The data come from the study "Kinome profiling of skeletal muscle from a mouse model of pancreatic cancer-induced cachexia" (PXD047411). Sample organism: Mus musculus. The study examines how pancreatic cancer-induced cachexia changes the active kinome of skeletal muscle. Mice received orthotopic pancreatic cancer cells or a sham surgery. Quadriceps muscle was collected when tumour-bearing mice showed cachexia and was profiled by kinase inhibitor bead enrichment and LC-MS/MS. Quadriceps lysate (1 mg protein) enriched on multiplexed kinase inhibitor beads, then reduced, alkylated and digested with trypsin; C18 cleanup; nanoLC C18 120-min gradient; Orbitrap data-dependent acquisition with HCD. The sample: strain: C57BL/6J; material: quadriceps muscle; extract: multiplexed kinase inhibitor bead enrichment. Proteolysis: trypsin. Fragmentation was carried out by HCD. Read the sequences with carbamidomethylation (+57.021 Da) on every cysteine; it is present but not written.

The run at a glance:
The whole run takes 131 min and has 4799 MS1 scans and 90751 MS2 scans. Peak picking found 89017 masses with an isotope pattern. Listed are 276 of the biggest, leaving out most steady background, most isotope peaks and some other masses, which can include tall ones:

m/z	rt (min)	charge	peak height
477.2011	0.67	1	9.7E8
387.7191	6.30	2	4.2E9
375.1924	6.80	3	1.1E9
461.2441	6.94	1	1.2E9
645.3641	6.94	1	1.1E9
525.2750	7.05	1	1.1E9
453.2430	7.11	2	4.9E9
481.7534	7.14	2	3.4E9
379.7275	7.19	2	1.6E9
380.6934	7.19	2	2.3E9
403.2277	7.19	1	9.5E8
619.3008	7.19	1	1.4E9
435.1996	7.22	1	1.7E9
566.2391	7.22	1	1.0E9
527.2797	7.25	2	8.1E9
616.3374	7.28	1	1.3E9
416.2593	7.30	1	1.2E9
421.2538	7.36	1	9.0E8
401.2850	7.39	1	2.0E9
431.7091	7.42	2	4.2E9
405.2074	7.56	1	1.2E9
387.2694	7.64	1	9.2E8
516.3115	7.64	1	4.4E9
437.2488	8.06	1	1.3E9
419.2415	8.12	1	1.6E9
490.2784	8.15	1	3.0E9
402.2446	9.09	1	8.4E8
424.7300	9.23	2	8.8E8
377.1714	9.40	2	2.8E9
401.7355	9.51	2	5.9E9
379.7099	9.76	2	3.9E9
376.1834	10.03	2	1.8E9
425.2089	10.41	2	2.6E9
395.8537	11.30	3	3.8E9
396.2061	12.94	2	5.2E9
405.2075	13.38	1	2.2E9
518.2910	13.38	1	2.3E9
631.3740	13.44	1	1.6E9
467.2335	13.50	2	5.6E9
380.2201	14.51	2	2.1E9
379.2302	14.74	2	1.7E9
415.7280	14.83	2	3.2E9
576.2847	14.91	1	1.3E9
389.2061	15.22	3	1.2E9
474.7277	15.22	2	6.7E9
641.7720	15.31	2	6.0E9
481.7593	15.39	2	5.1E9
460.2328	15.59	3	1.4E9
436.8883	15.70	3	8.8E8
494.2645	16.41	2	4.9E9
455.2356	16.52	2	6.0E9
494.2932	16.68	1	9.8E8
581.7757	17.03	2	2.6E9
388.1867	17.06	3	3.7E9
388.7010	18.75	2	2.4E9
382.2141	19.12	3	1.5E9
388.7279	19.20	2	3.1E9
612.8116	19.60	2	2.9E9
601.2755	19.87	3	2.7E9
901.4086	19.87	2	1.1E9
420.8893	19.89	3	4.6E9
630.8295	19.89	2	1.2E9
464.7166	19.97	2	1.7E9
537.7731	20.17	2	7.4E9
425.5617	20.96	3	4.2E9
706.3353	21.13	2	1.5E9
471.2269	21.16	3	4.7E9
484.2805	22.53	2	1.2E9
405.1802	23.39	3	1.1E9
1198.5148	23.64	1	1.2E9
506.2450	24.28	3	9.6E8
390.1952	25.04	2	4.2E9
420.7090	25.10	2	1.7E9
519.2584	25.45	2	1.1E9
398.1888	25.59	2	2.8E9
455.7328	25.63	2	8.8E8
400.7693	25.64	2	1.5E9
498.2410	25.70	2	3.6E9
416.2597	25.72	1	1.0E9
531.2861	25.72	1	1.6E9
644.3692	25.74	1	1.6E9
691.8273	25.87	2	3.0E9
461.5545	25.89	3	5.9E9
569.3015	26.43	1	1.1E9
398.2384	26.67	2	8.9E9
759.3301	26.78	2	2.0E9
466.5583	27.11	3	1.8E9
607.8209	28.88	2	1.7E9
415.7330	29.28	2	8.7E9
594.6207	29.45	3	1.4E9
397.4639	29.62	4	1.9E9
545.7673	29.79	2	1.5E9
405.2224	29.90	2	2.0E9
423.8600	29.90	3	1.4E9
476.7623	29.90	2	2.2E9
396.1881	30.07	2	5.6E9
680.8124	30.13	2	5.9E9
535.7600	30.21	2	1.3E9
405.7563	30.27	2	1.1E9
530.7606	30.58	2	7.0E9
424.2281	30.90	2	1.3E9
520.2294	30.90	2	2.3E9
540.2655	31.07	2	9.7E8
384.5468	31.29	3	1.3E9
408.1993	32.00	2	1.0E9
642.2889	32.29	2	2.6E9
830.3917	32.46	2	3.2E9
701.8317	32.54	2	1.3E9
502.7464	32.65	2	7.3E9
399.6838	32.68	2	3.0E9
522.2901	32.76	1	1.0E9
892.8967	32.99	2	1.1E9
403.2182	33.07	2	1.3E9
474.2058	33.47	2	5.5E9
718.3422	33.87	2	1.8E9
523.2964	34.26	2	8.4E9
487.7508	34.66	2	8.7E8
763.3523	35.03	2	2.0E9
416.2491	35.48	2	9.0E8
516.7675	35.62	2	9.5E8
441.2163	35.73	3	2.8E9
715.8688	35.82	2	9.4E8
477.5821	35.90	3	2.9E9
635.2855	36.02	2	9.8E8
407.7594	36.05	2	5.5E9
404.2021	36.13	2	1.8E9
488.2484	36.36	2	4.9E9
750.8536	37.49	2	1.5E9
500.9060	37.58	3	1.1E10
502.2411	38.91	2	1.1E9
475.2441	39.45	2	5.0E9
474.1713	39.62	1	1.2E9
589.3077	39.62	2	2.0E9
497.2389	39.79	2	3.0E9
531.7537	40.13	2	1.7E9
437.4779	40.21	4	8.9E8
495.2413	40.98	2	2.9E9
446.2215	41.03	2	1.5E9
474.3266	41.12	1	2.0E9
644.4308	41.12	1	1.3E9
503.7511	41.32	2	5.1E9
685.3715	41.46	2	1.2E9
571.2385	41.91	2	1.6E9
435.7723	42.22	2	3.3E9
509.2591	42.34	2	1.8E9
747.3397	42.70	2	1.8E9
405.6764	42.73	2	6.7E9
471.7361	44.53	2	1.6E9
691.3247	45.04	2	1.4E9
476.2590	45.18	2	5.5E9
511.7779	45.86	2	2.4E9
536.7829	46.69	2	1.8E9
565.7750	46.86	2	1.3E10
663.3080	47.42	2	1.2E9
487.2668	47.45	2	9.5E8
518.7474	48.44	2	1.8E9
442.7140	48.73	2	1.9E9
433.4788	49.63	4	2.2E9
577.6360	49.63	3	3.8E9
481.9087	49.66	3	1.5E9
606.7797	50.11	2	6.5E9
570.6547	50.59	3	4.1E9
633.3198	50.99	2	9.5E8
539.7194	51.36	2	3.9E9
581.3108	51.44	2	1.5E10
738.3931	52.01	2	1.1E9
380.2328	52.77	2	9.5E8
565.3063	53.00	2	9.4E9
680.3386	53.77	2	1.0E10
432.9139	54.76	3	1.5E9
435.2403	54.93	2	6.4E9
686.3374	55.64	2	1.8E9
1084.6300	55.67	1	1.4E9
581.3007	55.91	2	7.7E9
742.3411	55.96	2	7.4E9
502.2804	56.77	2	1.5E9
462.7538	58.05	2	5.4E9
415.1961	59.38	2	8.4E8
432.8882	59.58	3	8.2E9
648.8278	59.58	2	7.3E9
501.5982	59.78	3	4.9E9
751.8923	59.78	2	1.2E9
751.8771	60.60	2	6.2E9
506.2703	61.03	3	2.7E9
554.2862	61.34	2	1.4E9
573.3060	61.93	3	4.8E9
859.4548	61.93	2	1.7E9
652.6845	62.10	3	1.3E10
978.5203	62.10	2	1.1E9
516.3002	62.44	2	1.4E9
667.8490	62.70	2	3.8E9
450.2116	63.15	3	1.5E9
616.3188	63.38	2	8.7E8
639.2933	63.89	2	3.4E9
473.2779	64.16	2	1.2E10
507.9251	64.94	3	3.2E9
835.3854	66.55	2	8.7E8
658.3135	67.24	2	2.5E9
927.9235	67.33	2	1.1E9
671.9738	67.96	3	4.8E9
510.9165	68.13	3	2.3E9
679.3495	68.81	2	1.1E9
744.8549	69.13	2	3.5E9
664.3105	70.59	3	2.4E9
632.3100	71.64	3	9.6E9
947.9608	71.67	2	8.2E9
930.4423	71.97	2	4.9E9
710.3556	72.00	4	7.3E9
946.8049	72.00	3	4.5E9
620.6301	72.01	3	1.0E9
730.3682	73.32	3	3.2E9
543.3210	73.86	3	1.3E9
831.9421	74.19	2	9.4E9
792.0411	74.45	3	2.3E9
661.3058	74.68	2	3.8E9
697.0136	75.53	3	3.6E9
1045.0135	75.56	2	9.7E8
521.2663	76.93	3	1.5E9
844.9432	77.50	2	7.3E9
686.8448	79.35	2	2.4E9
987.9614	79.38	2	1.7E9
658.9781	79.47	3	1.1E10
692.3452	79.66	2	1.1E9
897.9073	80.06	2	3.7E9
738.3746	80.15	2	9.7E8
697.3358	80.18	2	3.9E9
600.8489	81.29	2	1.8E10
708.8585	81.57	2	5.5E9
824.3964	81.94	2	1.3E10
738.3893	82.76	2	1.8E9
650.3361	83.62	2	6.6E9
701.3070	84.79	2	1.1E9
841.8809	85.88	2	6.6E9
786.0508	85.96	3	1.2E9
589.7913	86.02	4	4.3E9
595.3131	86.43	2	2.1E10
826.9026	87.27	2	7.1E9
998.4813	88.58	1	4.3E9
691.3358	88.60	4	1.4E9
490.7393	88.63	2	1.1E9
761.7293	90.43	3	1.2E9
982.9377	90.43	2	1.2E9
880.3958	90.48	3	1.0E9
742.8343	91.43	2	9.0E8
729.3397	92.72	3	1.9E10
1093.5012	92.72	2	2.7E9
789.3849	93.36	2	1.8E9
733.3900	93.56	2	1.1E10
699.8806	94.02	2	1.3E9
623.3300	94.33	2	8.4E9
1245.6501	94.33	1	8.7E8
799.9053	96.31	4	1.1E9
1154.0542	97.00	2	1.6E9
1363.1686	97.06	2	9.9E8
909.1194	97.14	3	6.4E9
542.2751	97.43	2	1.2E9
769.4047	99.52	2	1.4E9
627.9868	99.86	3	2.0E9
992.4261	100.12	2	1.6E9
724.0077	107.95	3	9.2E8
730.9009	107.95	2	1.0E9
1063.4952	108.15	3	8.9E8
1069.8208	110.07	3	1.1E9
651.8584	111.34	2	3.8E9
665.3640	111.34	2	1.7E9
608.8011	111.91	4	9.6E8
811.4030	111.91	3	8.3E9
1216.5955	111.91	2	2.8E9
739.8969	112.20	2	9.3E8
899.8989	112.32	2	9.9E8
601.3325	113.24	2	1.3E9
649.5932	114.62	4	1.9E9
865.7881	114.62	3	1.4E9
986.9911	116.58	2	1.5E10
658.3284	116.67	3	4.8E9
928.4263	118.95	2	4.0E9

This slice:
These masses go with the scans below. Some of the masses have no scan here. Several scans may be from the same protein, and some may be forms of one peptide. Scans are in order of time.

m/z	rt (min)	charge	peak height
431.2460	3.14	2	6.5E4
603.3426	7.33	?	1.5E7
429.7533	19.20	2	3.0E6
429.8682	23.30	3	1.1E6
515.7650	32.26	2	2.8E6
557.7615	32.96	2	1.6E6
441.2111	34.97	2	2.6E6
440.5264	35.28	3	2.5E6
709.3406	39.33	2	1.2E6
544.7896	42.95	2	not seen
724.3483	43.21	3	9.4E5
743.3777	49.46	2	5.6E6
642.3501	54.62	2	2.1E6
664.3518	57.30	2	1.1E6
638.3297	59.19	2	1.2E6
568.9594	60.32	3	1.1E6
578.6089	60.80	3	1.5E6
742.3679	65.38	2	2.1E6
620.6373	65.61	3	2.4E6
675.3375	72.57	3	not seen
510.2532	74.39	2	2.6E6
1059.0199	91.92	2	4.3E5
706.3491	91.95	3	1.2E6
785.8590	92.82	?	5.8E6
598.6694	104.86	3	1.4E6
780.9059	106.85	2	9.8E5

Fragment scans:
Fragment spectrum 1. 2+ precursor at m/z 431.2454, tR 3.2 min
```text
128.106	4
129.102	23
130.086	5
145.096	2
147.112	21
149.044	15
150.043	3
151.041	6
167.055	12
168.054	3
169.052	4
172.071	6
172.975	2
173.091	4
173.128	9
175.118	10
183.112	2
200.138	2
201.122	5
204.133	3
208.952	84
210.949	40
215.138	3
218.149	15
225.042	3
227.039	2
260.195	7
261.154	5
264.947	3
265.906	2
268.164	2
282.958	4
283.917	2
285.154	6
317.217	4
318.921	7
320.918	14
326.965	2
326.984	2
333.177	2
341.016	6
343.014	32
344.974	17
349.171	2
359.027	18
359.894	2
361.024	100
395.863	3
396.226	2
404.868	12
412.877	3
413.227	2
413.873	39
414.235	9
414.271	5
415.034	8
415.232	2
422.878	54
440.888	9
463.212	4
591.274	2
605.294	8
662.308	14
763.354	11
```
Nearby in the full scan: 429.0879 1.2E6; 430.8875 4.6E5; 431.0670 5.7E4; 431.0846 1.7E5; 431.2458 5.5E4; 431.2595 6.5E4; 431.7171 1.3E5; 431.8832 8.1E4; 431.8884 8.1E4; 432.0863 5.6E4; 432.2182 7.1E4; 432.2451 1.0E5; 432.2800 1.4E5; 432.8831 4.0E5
Peak identities: 147.11: y1 +K | 605.29: y5 | 129.10: y1-H2O | 130.09: y1-NH3 | 285.15: b5-NH3(2+)
Top candidate: KKPTMEK (very likely, 85%) / none of these (long shot, 15%)
Probable second peptide in the scan: VTAQNSDK [z=2] - 201.12: b2 | 349.17: y3 | 463.21: y4 | 591.27: y5 | 662.31: y6 | 763.35: y7

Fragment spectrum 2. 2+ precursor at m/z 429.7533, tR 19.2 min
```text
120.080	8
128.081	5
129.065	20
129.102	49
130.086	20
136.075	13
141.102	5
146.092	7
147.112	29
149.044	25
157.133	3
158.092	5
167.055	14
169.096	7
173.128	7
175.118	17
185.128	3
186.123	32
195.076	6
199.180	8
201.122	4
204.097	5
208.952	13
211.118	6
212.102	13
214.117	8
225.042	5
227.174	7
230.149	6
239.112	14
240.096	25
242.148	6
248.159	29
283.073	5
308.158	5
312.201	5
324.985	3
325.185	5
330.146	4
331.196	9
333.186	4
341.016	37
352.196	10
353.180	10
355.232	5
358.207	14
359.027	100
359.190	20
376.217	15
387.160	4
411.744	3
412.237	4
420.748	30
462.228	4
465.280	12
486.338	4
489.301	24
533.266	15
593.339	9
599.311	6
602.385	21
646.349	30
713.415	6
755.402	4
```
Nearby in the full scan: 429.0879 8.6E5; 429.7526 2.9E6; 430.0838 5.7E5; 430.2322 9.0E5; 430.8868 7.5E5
Peak identities: 147.11: y1 +K | 248.16: y2 +T | 376.22: y3 +Q | 489.30: y4 +L | 602.39: y5 +L | 129.10: y1-H2O | 130.09: y1-NH3 | 230.15: y2-H2O | 358.21: y3-H2O | 359.19: y3-NH3 | 713.42: y6-NH3 | 239.11: b2-H2O | 240.10: b2-NH3 | 352.20: b3-H2O | 353.18: b3-NH3 | 465.28: b4-H2O | 593.34: b5-H2O | 420.75: precursor-H2O(2+) | 355.23: QLL internal
Top candidate: QQLLQTK (near certain, 99%)

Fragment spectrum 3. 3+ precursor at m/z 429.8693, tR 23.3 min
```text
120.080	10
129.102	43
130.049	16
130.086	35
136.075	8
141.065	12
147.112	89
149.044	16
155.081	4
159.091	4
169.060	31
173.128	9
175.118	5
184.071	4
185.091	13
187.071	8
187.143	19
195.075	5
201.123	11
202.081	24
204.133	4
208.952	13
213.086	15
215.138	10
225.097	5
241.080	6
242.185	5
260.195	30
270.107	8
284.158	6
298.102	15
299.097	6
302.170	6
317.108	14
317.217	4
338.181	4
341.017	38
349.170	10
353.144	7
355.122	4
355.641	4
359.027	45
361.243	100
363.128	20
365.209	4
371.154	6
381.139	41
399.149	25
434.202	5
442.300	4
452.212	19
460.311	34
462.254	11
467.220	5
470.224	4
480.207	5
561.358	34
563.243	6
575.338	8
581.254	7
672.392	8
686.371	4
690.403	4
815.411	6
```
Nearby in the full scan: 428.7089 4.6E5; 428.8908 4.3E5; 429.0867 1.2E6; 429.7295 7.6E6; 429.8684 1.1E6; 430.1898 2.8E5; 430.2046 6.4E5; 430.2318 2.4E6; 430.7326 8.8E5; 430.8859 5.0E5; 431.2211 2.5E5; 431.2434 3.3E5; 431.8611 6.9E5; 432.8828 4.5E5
Peak identities: 147.11: y1 +K | 225.10: b2 +SH | 338.18: b3 +L | 467.22: b4 +E | 129.10: y1-H2O | 130.09: y1-NH3 | 159.09: Imm-W
Top candidate: SHLEASSDQWK (likely, 80%) / none of these (long shot, 20%)

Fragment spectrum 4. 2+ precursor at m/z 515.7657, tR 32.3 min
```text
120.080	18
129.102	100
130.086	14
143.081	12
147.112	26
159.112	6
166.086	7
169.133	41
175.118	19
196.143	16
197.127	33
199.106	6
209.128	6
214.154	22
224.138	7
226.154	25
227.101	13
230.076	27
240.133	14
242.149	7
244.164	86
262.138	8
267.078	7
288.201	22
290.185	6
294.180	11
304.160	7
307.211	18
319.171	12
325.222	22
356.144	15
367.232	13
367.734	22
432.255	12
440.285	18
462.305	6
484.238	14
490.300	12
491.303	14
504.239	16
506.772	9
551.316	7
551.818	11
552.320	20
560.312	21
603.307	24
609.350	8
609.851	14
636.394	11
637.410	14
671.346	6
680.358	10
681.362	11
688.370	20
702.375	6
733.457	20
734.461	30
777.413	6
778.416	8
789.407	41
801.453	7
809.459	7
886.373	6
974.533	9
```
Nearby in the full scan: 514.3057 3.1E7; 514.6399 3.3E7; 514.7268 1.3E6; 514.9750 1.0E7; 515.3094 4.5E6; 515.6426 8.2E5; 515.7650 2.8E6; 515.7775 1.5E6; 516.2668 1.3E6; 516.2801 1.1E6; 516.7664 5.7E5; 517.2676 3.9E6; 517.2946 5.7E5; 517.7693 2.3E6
Peak identities: 175.12: y1 +R | 319.17: y3 +SG | 432.26: y4 +I | 560.31: y5 +Q | 688.37: y6 +Q | 801.45: y7 +L | 230.08: b2 +DN | 671.35: y6-NH3
Top candidate: DNLQQISGR (very likely, 90%)
Probable second peptide in the scan: KPVPEEKPPVPVPK [z=3] - 147.11: y1 | 226.15: b2 | 244.16: y2 | 325.22: b3 | 440.29: y4 | 551.32: b5 | 680.36: b6 | 733.46: y7

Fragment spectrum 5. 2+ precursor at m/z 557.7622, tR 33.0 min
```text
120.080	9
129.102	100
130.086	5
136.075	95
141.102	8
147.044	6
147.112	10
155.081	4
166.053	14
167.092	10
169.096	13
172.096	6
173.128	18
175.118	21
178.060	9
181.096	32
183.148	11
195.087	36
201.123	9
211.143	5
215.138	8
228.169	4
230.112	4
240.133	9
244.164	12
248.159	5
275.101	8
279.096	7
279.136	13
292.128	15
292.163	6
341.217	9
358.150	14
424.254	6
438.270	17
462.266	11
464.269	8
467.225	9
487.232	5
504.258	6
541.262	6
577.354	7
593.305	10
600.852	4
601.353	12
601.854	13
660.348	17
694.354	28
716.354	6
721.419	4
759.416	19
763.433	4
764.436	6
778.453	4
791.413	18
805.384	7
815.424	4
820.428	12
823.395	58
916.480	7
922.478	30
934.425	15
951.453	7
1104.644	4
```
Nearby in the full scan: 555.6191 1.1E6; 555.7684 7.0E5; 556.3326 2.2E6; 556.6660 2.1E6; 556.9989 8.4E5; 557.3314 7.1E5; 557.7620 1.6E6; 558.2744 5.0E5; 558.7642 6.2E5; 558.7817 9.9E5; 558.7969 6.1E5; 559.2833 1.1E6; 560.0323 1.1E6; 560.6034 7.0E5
Peak identities: 175.12: y1 +R | 462.27: y4 +SSI | 593.31: y5 +M | 694.35: y6 +T | 823.40: y7 +E | 951.45: y8 +Q | 292.13: b2 +YQ | 805.38: y7-H2O | 934.43: y8-NH3 | 467.23: y8-H2O(2+) | 275.10: b2-NH3 | 136.08: Imm-Y
Top candidate: YQETMSSIR (near certain, 99%)

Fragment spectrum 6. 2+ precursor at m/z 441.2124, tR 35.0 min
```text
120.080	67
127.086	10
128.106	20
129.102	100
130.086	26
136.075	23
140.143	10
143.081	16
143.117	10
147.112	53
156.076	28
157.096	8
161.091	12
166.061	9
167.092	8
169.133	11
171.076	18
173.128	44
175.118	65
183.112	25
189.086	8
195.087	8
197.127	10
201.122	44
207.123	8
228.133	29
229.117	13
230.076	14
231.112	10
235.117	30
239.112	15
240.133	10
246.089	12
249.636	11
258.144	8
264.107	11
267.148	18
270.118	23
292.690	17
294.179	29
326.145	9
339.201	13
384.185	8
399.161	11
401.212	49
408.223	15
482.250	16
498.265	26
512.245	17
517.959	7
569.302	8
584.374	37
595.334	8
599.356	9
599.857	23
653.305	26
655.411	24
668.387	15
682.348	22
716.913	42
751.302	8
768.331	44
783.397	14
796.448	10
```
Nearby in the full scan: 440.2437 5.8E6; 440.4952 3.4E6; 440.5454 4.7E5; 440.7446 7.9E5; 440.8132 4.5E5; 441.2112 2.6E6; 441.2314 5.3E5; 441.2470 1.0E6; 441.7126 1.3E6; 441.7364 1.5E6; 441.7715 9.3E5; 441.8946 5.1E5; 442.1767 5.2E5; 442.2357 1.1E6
Peak identities: 147.11: y1 +K | 294.18: y2 +F | 408.22: y3 +N | 653.31: y5 +NM | 768.33: y6 +D | 229.12: b2 +LD | 129.10: y1-H2O | 130.09: y1-NH3 | 751.30: y6-NH3 | 201.12: a2 | 120.08: Imm-F
Top candidate: LDNMNFK (near certain, 98%)

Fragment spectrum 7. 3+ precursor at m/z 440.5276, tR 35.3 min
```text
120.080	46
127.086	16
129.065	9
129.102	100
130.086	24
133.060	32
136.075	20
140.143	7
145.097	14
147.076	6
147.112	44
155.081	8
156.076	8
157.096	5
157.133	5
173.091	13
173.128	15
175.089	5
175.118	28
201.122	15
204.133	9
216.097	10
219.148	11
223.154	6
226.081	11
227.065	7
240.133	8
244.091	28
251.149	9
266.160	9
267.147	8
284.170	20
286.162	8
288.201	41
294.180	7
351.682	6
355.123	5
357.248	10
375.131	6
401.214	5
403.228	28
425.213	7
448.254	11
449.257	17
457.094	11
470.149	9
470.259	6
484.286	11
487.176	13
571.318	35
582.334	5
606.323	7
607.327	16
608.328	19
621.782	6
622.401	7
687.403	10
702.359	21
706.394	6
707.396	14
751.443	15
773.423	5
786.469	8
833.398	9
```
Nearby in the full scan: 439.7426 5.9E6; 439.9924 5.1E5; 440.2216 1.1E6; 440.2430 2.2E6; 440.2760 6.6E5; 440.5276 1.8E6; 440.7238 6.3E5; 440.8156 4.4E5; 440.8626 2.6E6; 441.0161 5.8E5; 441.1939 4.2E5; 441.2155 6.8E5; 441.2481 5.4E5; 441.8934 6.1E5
Peak identities: 147.11: y1 +K | 284.17: y2 +H | 484.29: y4 +SL | 571.32: y5 +S | 286.16: y5(2+) | 702.36: y6 +M | 351.68: y6(2+) | 833.40: y7 +M | 244.09: b2 +DQ | 487.18: b4 +NE | 129.10: y1-H2O | 130.09: y1-NH3 | 266.16: y2-H2O | 267.15: y2-NH3 | 226.08: b2-H2O | 227.07: b2-NH3 | 470.15: b4-NH3 | 216.10: a2 | 375.13: NEM internal | 425.21: SSLH internal
Top candidate: DQNEMMSSLHK (near certain, 99%)

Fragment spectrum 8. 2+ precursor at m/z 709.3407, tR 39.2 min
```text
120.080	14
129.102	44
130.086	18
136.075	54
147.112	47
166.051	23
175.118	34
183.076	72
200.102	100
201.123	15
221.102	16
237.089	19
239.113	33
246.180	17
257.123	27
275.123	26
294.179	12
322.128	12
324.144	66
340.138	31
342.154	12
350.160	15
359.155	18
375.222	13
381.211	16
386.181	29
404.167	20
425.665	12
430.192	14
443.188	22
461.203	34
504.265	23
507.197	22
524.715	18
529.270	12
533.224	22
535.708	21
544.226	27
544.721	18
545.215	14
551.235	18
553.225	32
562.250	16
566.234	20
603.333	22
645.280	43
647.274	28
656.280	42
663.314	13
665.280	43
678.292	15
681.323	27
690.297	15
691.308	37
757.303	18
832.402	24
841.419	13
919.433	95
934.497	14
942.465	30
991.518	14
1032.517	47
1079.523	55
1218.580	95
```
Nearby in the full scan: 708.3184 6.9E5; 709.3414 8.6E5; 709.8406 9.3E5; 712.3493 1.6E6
Peak identities: 147.11: y1 +K | 246.18: y2 +V | 375.22: y3 +E | 504.27: y4 +E | 603.33: y5 +V | 832.40: y7 +ND | 919.43: y8 +S | 1032.52: y9 +I | 1218.58: y11 +GE | 200.10: b2 +AQ | 257.12: b3 +G | 129.10: y1-H2O | 130.09: y1-NH3 | 183.08: b2-NH3 | 239.11: b3-H2O | 430.19: ISND internal
Top candidate: AQGEISNDVEEVK (near certain, 99%)

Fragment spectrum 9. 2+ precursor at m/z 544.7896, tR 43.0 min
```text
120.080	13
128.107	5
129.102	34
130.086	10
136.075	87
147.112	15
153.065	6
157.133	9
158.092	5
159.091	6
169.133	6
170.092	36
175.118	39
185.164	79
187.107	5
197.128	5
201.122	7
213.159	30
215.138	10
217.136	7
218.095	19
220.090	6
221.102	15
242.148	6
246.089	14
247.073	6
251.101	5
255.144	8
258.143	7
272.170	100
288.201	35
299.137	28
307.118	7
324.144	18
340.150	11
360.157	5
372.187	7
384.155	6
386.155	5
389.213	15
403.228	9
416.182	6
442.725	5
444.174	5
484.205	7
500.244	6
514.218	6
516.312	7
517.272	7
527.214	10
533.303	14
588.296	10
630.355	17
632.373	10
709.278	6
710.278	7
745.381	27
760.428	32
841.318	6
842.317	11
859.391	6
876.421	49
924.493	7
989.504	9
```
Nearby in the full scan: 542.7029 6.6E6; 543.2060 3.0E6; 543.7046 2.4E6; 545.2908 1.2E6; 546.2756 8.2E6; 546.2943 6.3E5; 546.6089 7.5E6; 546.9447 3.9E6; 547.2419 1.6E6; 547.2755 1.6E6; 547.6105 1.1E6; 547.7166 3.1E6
Peak identities: 147.11: y1 +K | 389.21: y3 +NQ | 517.27: y4 +Q | 630.36: y5 +L | 745.38: y6 +D | 876.42: y7 +M | 989.50: y8 +L | 213.16: b2 +VL | 129.10: y1-H2O | 130.09: y1-NH3 | 258.14: y2-NH3 | 372.19: y3-NH3 | 500.24: y4-NH3 | 859.39: y7-NH3 | 185.16: a2 | 360.16: LMD internal
Top candidate: VLMDLQNQK (near certain, 99%)
Probable second peptide in the scan: YYGAVGSTLR [z=2] - 175.12: y1 | 288.20: y2 | 384.16: b3 | 533.30: y5 | 632.37: y6 | 760.43: y8

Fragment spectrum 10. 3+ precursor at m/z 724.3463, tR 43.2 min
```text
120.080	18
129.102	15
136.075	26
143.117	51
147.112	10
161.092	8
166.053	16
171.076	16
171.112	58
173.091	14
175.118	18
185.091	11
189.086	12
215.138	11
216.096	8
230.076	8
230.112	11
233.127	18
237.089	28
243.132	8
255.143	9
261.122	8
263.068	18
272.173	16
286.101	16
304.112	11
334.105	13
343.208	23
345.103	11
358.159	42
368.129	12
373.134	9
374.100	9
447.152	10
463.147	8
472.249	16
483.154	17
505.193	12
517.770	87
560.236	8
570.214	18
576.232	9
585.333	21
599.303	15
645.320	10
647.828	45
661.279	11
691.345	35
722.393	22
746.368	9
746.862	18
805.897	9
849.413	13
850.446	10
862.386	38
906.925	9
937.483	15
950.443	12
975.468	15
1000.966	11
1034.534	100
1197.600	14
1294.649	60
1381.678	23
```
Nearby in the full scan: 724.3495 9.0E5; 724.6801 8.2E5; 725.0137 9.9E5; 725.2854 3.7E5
Peak identities: 175.12: y1 +R | 272.17: y2 +P | 343.21: y3 +A | 472.25: y4 +E | 585.33: y5 +L | 722.39: y6 +H | 850.45: y7 +Q | 937.48: y8 +S | 1034.53: y9 +P | 517.77: y9(2+) | 1197.60: y10 +Y | 599.30: y10(2+) | 1294.65: y11 +P | 647.83: y11(2+) | 1381.68: y12 +S | 691.35: y12(2+) | 805.90: y14(2+) +TQ | 849.41: y15(2+) +S | 906.93: y16(2+) +D | 1000.97: y18(2+) +TS | 171.11: b2 +VA | 950.44: b18(2+) | 255.14: y2-NH3 | 746.37: y13-H2O(2+) | 746.86: y13-NH3(2+) | 143.12: a2 | 161.09: TS-CO internal | 171.08: TS-H2O internal | 173.09: AT internal | 185.09: SP internal | 189.09: TS internal | 215.14: LE-CO internal | 216.10: QS internal | 230.11: TQ internal | 233.13: PY-CO internal | 243.13: LE internal | 261.12: PY internal | 286.10: TSD-H2O internal | 304.11: TSD internal | 136.08: Imm-Y
Top candidate: VATSDSTQSPYPSQHLEAPR (near certain, 99%)

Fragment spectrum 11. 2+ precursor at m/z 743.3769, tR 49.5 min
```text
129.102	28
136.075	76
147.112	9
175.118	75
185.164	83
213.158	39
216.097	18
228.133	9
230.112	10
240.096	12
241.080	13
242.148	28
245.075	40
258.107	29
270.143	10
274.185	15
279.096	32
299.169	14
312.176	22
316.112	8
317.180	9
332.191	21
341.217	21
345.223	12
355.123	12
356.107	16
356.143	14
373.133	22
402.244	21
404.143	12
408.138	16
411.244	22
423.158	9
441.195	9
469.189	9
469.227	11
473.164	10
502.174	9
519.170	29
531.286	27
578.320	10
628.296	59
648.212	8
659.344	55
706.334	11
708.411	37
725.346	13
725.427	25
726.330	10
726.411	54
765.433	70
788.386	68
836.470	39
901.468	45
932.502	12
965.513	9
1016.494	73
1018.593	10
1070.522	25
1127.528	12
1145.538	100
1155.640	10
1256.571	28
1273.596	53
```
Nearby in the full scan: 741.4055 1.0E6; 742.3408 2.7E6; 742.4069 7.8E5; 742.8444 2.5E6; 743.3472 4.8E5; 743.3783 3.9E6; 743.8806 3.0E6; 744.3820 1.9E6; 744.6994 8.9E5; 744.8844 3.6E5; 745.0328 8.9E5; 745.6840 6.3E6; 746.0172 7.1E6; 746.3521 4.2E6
Peak identities: 175.12: y1 +R | 274.19: y2 +V | 402.24: y3 +Q | 531.29: y4 +E | 659.34: y5 +Q | 788.39: y6 +E | 901.47: y7 +L | 1016.49: y8 +D | 1145.54: y9 +E | 1273.60: y10 +Q | 213.16: b2 +VL | 341.22: b3 +Q | 1127.53: y9-H2O | 1256.57: y10-NH3 | 628.30: y10-H2O(2+) | 185.16: a2 | 228.13: QV internal | 230.11: QE-CO internal | 240.10: QE-H2O internal | 242.15: LQ internal | 245.08: ED internal | 258.11: QE internal | 355.12: QED-H2O internal | 373.13: QED internal
Top candidate: VLQEDLEQEQVR (near certain, 99%)

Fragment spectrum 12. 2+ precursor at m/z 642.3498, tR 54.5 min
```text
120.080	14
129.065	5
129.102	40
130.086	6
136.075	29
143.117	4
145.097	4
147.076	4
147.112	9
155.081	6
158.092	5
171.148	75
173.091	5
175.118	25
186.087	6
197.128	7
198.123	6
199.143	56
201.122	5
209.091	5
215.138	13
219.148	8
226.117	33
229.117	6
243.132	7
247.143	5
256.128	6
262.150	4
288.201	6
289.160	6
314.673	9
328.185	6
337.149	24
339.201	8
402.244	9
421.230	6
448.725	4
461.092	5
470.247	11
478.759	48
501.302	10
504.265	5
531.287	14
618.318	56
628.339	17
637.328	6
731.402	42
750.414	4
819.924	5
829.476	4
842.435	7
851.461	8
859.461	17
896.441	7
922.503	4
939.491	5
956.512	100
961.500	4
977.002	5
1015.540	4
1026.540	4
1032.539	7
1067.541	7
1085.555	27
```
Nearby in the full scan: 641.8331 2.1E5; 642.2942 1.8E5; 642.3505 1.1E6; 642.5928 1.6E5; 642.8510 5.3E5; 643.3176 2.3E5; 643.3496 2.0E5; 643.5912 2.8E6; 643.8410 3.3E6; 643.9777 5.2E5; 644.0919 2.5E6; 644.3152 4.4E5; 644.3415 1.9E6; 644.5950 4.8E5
Peak identities: 175.12: y1 +R | 289.16: y2 +N | 402.24: y3 +L | 531.29: y4 +E | 618.32: y5 +S | 731.40: y6 +I | 859.46: y7 +Q | 956.51: y8 +P | 478.76: y8(2+) | 1085.56: y9 +E | 199.14: b2 +VV | 328.19: b3 +E | 158.09: y1-NH3 | 842.44: y7-NH3 | 421.23: y7-H2O(2+) | 939.49: y8-NH3 | 470.25: y8-NH3(2+) | 1067.54: y9-H2O | 171.15: a2 | 198.12: PQ-CO internal | 201.12: IS internal | 215.14: EL-CO internal | 226.12: PQ internal | 229.12: VE internal | 243.13: EL internal | 339.20: PQI internal
Top candidate: VVEPQISELNR (near certain, 99%)

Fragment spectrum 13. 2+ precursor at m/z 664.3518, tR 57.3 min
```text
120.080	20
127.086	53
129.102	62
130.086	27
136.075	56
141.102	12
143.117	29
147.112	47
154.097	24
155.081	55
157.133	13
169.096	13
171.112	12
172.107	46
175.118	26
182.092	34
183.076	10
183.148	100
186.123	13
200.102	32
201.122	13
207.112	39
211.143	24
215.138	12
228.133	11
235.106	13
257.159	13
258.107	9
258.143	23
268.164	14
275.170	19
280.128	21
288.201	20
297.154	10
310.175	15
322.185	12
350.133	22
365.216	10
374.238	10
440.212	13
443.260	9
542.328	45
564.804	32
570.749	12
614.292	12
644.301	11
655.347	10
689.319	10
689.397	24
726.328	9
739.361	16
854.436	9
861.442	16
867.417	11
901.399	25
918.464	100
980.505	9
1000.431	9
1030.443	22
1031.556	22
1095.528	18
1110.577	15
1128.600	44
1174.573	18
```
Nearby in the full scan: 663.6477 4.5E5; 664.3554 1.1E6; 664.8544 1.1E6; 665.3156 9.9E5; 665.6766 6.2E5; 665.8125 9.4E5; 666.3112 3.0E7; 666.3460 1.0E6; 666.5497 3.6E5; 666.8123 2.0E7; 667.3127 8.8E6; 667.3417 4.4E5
Peak identities: 147.11: y1 +K | 275.17: y2 +Q | 374.24: y3 +V | 542.33: y5 +PA | 689.40: y6 +F | 861.44: y8 +GD | 918.46: y9 +G | 1031.56: y10 +I | 1128.60: y11 +P | 564.80: y11(2+) | 200.10: b2 +QA | 297.15: b3 +P | 129.10: y1-H2O | 130.09: y1-NH3 | 257.16: y2-H2O | 258.14: y2-NH3 | 182.09: b2-H2O | 183.08: b2-NH3 | 280.13: b3-NH3 | 172.11: a2 | 655.35: precursor-H2O(2+) | 141.10: AP-CO internal | 143.12: IG-CO internal | 169.10: AP internal | 171.11: IG internal | 183.15: PI-CO internal | 211.14: PI internal | 228.13: VQ internal | 268.16: PIG internal | 440.21: PIGGD internal | 120.08: Imm-F
Top candidate: QAPIGGDFPAVQK (near certain, 99%)
Probable second peptide in the scan: AYDLQSDNLYK [z=2] - 235.11: b2 | 310.18: y2 | 350.13: b3 | 739.36: y6 | 867.42: y7 | 980.51: y8 | 1095.53: y9

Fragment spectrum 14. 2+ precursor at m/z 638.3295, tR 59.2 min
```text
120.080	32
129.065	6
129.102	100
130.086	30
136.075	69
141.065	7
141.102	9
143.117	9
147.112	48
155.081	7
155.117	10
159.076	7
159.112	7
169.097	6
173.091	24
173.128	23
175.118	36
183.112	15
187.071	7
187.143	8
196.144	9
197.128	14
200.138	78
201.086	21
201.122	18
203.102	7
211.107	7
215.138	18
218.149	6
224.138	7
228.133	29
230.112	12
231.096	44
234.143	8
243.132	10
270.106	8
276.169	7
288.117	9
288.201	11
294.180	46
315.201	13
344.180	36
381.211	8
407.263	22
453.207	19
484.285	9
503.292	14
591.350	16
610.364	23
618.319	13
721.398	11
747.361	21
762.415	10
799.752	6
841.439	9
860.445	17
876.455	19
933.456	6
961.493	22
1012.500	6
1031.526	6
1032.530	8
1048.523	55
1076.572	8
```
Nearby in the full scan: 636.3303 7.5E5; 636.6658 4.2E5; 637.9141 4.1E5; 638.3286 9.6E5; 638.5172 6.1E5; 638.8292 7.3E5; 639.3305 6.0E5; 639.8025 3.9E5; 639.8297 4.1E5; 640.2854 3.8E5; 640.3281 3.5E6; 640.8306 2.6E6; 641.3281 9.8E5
Peak identities: 175.12: y1 +R | 276.17: y2 +T | 503.29: y4 +LN | 618.32: y5 +D | 747.36: y6 +E | 860.45: y7 +L | 961.49: y8 +T | 1048.52: y9 +S | 228.13: b2 +NL | 211.11: b2-NH3 | 200.14: a2 | 344.18: TLE internal
Top candidate: NLSTLEDLNTR (near certain, 99%)

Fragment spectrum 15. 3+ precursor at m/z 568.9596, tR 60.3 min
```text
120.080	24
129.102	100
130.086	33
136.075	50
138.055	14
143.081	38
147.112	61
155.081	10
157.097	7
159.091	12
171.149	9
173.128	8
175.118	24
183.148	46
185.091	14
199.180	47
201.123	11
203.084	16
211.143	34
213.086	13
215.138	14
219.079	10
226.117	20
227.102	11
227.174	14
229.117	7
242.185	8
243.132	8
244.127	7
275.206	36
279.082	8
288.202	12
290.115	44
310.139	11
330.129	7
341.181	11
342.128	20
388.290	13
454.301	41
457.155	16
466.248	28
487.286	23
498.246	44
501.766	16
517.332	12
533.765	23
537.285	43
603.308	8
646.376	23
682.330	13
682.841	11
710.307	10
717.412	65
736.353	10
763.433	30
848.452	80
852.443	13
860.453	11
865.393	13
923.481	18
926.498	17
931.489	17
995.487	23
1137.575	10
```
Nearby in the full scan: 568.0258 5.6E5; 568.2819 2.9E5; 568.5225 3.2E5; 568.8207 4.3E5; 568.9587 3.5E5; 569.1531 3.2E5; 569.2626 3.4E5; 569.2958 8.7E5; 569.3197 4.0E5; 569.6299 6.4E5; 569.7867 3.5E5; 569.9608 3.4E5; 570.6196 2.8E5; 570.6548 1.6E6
Peak identities: 147.11: y1 +K | 275.21: y2 +K | 487.29: y4 +PD | 852.44: y7 +TTY | 923.48: y8 +A | 1137.58: y10 +DV | 227.17: b2 +LL | 129.10: y1-H2O | 130.09: y1-NH3 | 199.18: a2 | 341.18: PDK internal | 342.13: DPE internal | 457.16: DPED internal | 136.08: Imm-Y
Top candidate: LLDPEDVATTYPDKK (near certain, 99%)

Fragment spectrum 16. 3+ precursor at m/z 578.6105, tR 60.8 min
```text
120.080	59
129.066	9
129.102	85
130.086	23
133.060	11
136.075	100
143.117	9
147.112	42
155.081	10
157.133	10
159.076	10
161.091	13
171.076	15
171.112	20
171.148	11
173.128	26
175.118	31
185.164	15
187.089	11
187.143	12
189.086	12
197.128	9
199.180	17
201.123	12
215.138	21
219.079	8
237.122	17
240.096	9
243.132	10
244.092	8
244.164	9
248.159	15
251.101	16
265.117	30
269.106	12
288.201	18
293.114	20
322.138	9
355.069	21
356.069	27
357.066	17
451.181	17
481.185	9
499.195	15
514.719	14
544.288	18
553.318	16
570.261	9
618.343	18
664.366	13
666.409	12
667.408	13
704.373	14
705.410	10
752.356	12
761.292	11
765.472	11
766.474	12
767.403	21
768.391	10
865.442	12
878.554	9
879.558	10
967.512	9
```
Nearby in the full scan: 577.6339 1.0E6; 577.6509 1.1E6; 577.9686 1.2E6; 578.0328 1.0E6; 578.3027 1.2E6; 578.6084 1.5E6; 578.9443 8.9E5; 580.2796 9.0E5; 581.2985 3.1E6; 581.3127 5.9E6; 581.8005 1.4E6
Peak identities: 147.11: y1 +K | 248.16: y2 +T | 618.34: y5 +EQI | 269.11: b2 +HM | 499.20: b4 +ET | 761.29: b6 +FD | 129.10: y1-H2O | 130.09: y1-NH3 | 481.19: b4-H2O | 120.08: Imm-F
Top candidate: HMETFDQNIEQITK (very likely, 90%)

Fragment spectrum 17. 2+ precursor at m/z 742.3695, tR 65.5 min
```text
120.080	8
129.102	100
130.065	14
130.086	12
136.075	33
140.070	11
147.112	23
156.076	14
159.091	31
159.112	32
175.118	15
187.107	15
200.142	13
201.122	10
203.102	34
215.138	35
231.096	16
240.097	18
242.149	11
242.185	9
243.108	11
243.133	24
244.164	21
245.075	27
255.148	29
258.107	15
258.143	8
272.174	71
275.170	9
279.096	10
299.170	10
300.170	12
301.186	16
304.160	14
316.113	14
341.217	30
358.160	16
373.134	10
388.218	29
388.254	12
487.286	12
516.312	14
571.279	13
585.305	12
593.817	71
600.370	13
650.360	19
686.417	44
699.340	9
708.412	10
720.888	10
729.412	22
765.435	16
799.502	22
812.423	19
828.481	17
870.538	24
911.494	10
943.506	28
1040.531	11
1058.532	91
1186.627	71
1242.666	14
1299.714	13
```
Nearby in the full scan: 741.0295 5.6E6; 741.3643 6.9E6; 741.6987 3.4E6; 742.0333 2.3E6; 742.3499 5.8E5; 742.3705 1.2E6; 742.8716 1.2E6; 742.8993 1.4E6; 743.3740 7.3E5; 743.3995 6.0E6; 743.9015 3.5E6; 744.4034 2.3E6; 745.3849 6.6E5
Peak identities: 156.08: y1 +H | 243.11: y2 +S | 571.28: y5 +SQL | 699.34: y6 +Q | 812.42: y7 +I | 911.49: y8 +V | 1040.53: y9 +E | 187.11: b2 +SV | 159.11: a2
Top candidate: SVEQEVIQSQLSH (very likely, 90%)

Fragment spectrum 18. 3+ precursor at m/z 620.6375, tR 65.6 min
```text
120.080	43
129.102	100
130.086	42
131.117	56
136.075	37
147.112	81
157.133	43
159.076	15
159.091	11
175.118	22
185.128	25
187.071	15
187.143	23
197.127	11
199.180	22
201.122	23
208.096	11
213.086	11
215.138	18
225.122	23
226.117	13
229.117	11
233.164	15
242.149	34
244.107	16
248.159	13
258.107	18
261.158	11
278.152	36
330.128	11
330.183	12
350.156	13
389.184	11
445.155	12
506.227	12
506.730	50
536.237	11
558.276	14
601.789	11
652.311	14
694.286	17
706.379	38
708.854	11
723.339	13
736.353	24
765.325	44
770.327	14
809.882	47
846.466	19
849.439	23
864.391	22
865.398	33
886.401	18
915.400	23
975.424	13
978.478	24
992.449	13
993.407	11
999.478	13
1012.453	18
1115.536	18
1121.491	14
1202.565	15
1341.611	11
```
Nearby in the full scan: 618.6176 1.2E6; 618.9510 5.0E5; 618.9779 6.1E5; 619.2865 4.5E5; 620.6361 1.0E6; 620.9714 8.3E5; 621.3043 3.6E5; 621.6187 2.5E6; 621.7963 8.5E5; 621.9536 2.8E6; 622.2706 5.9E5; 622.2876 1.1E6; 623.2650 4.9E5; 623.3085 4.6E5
Peak identities: 147.11: y1 +K | 278.15: y2 +M | 536.24: y4 +EE | 736.35: y6 +SL | 849.44: y7 +I | 978.48: y8 +E | 1115.54: y9 +H | 558.28: y9(2+) | 1202.57: y10 +S | 601.79: y10(2+) | 652.31: y11(2+) +T | 708.85: y12(2+) +L | 809.88: y14(2+) +SD | 242.15: b2 +IQ | 129.10: y1-H2O | 130.09: y1-NH3 | 389.18: y3-H2O | 225.12: b2-NH3 | 865.40: b8-NH3
Top candidate: IQSDLTSHEISLEEMK (near certain, 99%)

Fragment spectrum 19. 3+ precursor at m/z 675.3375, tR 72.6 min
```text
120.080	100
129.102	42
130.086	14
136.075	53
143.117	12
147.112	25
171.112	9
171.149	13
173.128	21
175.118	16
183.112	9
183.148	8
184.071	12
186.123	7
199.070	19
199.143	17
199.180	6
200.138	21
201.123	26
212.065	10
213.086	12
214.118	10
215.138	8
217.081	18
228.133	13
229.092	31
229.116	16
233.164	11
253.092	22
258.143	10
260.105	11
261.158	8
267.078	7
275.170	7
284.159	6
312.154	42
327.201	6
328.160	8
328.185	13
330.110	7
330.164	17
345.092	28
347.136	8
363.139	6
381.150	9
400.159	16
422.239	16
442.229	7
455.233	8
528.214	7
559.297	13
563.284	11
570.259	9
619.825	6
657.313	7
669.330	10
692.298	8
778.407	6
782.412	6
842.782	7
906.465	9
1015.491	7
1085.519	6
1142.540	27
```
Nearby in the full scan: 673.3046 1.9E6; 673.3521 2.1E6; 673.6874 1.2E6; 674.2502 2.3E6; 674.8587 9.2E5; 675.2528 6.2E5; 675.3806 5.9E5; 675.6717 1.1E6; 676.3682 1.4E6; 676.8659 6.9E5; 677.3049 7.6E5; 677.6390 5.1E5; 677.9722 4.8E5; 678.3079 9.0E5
Peak identities: 147.11: y1 +K | 455.23: y4 +GNH | 570.26: y5 +D | 669.33: y6 +V | 782.41: y7 +I | 1085.52: y10 +STD | 1142.54: y11 +G | 229.09: b2 +NN | 328.16: b3 +V | 129.10: y1-H2O | 130.09: y1-NH3 | 212.07: b2-NH3
Top candidate: NNVDLVNIGSTDIVDGNHK (near certain, 99%)

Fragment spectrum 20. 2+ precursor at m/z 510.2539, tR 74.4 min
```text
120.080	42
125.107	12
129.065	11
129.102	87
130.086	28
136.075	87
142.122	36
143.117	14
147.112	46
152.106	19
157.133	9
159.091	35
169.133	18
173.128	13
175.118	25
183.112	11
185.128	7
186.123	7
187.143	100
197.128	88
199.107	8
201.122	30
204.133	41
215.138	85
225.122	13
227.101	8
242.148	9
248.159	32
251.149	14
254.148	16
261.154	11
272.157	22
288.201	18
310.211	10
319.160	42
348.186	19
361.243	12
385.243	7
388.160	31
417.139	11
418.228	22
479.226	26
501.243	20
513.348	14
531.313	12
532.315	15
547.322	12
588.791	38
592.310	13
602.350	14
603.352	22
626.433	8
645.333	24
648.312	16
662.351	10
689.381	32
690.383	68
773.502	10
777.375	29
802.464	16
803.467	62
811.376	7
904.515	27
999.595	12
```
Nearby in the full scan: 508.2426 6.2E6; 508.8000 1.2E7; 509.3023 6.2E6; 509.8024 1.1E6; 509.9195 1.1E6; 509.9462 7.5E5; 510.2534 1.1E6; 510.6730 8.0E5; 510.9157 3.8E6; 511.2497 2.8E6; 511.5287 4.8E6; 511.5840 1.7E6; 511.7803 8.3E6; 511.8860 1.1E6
Peak identities: 147.11: y1 +K | 248.16: y2 +T | 361.24: y3 +L | 547.32: y4 +W | 662.35: y5 +D | 777.38: y6 +D | 129.10: y1-H2O | 130.09: y1-NH3 | 225.12: b2-H2O | 215.14: a2 | 417.14: DDW internal | 159.09: Imm-W
Top candidate: ELDDWLTK (near certain, 99%)
Probable second peptide in the scan: LTLSALVDGK [z=2] - 204.13: y2 | 319.16: y3 | 418.23: y4 | 531.31: y5 | 602.35: y6 | 689.38: y7 | 802.46: y8

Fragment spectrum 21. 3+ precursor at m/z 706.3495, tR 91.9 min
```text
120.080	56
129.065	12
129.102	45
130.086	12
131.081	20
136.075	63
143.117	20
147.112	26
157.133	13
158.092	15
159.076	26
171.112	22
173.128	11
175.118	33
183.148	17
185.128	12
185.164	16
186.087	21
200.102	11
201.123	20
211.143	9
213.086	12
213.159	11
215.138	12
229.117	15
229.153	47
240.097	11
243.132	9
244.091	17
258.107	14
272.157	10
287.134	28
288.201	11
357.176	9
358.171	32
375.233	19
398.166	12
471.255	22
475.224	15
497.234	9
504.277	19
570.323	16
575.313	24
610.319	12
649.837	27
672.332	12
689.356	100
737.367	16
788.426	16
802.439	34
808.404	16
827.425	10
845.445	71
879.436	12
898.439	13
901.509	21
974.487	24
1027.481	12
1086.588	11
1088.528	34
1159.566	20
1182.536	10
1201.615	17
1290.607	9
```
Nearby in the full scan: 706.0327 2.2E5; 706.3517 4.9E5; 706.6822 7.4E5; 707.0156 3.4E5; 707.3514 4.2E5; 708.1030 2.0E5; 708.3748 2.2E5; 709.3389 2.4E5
Peak identities: 175.12: y1 +R | 288.20: y2 +I | 375.23: y3 +S | 504.28: y4 +E | 575.31: y5 +A | 689.36: y6 +N | 788.43: y7 +V | 845.45: y8 +G | 974.49: y9 +E | 1088.53: y10 +N | 1159.57: y11 +A | 1290.61: y12 +M | 159.08: b2 +SA | 287.13: b3 +Q | 358.17: b4 +A | 471.26: b5 +L | 570.32: b6 +V | 827.43: b8 +EQ | 158.09: y1-NH3 | 672.33: y6-NH3 | 131.08: a2 | 157.13: AL-CO internal | 173.13: SI-CO internal | 185.13: AL internal | 185.16: LV-CO internal | 186.09: AN internal | 200.10: AQ internal | 201.12: SI internal | 213.16: LV internal | 229.12: VE internal | 240.10: EQ-H2O internal | 244.09: NE internal | 258.11: EQ internal | 357.18: VEQ internal
Top candidate: SAQALVEQMANEGVNAESIR (very likely, 90%)

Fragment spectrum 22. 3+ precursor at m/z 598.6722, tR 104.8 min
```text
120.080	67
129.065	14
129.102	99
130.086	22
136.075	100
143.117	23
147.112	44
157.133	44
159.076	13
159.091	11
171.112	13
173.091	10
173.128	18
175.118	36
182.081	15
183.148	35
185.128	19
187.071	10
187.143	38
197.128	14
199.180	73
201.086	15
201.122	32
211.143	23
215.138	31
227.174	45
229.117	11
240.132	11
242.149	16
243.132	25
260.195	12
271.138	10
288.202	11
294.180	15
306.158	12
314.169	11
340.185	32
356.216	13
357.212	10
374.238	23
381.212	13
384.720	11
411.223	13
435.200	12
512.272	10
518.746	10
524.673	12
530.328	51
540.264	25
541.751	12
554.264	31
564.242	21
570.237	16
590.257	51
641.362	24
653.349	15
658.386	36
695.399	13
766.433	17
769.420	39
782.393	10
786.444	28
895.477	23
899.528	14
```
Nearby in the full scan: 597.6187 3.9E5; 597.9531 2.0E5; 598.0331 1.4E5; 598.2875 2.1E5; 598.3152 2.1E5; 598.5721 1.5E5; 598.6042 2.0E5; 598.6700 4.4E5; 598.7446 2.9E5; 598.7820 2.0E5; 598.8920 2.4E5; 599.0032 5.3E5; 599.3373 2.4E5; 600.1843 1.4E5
Peak identities: 147.11: y1 +K | 260.20: y2 +L | 374.24: y3 +N | 530.33: y5 +GV | 658.39: y6 +Q | 786.44: y7 +Q | 899.53: y8 +I | 227.17: b2 +LL | 356.22: b3 +E | 695.40: b6 +PLE | 766.43: b7 +A | 895.48: b8 +E | 129.10: y1-H2O | 130.09: y1-NH3 | 357.21: y3-NH3 | 641.36: y6-NH3 | 769.42: y7-NH3 | 199.18: a2 | 271.14: GVN internal | 314.17: LEA internal | 340.19: LEP internal | 411.22: PLEA internal | 540.26: PLEAE internal | 653.35: PLEAEI internal
Top candidate: LLEPLEAEIQQGVNLK (near certain, 99%)

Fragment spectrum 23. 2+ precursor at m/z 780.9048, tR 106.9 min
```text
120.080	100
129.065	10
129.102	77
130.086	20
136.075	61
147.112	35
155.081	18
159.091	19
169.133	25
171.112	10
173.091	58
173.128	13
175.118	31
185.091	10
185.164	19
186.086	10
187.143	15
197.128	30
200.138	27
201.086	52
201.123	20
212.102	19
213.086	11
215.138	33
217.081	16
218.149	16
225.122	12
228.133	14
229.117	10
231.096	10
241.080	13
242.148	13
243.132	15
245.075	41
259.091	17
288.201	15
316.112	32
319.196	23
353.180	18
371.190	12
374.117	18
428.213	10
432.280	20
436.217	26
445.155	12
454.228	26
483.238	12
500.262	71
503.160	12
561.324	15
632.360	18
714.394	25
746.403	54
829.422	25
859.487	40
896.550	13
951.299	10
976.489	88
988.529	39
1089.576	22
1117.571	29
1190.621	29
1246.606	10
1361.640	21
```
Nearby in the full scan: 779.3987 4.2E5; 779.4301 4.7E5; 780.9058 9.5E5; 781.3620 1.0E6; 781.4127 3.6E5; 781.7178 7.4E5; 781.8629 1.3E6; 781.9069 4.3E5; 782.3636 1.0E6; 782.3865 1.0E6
Peak identities: 175.12: y1 +R | 500.26: y4 +PPM | 714.39: y6 +TL | 829.42: y7 +D | 976.49: y8 +F | 1089.58: y9 +I | 1190.62: y10 +T | 243.13: b2 +EL | 371.19: b3 +Q | 483.24: y4-NH3 | 225.12: b2-H2O | 353.18: b3-H2O | 454.23: b4-H2O | 215.14: a2 | 120.08: Imm-F
Top candidate: ELQTIFDTLPPMR (near certain, 99%)
Probable second peptide in the scan: AEDEEEINAELTAK [z=2] - 147.11: y1 | 201.09: b2 | 218.15: y2 | 316.11: b3 | 319.20: y3 | 432.28: y4 | 445.16: b4 | 561.32: y5 | 632.36: y6 | 746.40: y7 | 859.49: y8 | 988.53: y9 | 1117.57: y10 | 1246.61: y11 | 1361.64: y12

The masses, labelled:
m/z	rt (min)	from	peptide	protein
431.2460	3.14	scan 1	KKPTMEK	Dmd
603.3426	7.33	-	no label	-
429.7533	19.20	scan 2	QQLLQTK	Dmd
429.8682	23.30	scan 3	SHLEASSDQWK (uncertain)	Dmd, if the peptide is right
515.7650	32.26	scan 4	DNLQQISGR	Dmd
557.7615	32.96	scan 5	YQETMSSIR	Dmd
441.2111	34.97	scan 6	LDNMNFK	Dmd
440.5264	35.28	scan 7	DQNEMMSSLHK	Dmd
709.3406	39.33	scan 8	AQGEISNDVEEVK	Dmd
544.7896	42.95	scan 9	VLMDLQNQK	Dmd
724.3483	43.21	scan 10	VATSDSTQSPYPSQHLEAPR	Dmd
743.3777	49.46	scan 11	VLQEDLEQEQVR	Dmd
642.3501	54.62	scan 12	VVEPQISELNR	Dmd
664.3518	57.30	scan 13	QAPIGGDFPAVQK	Dmd
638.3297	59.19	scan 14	NLSTLEDLNTR	Dmd
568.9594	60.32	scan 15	LLDPEDVATTYPDKK	Dmd
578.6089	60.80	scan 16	HMETFDQNIEQITK	Dmd
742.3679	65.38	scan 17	SVEQEVIQSQLSH	Dmd
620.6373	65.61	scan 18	IQSDLTSHEISLEEMK	Dmd
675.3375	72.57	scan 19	NNVDLVNIGSTDIVDGNHK	Dmd
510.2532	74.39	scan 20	ELDDWLTK	Dmd
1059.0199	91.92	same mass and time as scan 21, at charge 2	SAQALVEQMANEGVNAESIR	Dmd
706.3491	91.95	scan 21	SAQALVEQMANEGVNAESIR	Dmd
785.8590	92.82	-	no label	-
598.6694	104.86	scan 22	LLEPLEAEIQQGVNLK	Dmd
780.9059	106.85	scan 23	ELQTIFDTLPPMR	Dmd

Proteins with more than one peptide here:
- Scans 1, 2, 4, 5, 6, 7, 8, 9, 10, 11, 12, 13, 14, 15, 16, 17, 18, 19, 20, 21, 22 and 23: 22 peptides of Dystrophin (Dmd, P11531). These scans cover residues 87-105, 212-226, 309-328, 366-378, 450-458, 461-468, 497-508, 594-604, 615-621, 785-804, 933-954, 1415-1430, 1494-1506, 1682-1695, 1754-1764, 1795-1810, 1853-1859, 2045-2053, 2772-2778, 2824-2836 and 3006-3016 of its 3678 residues. Scan 3 may belong here too.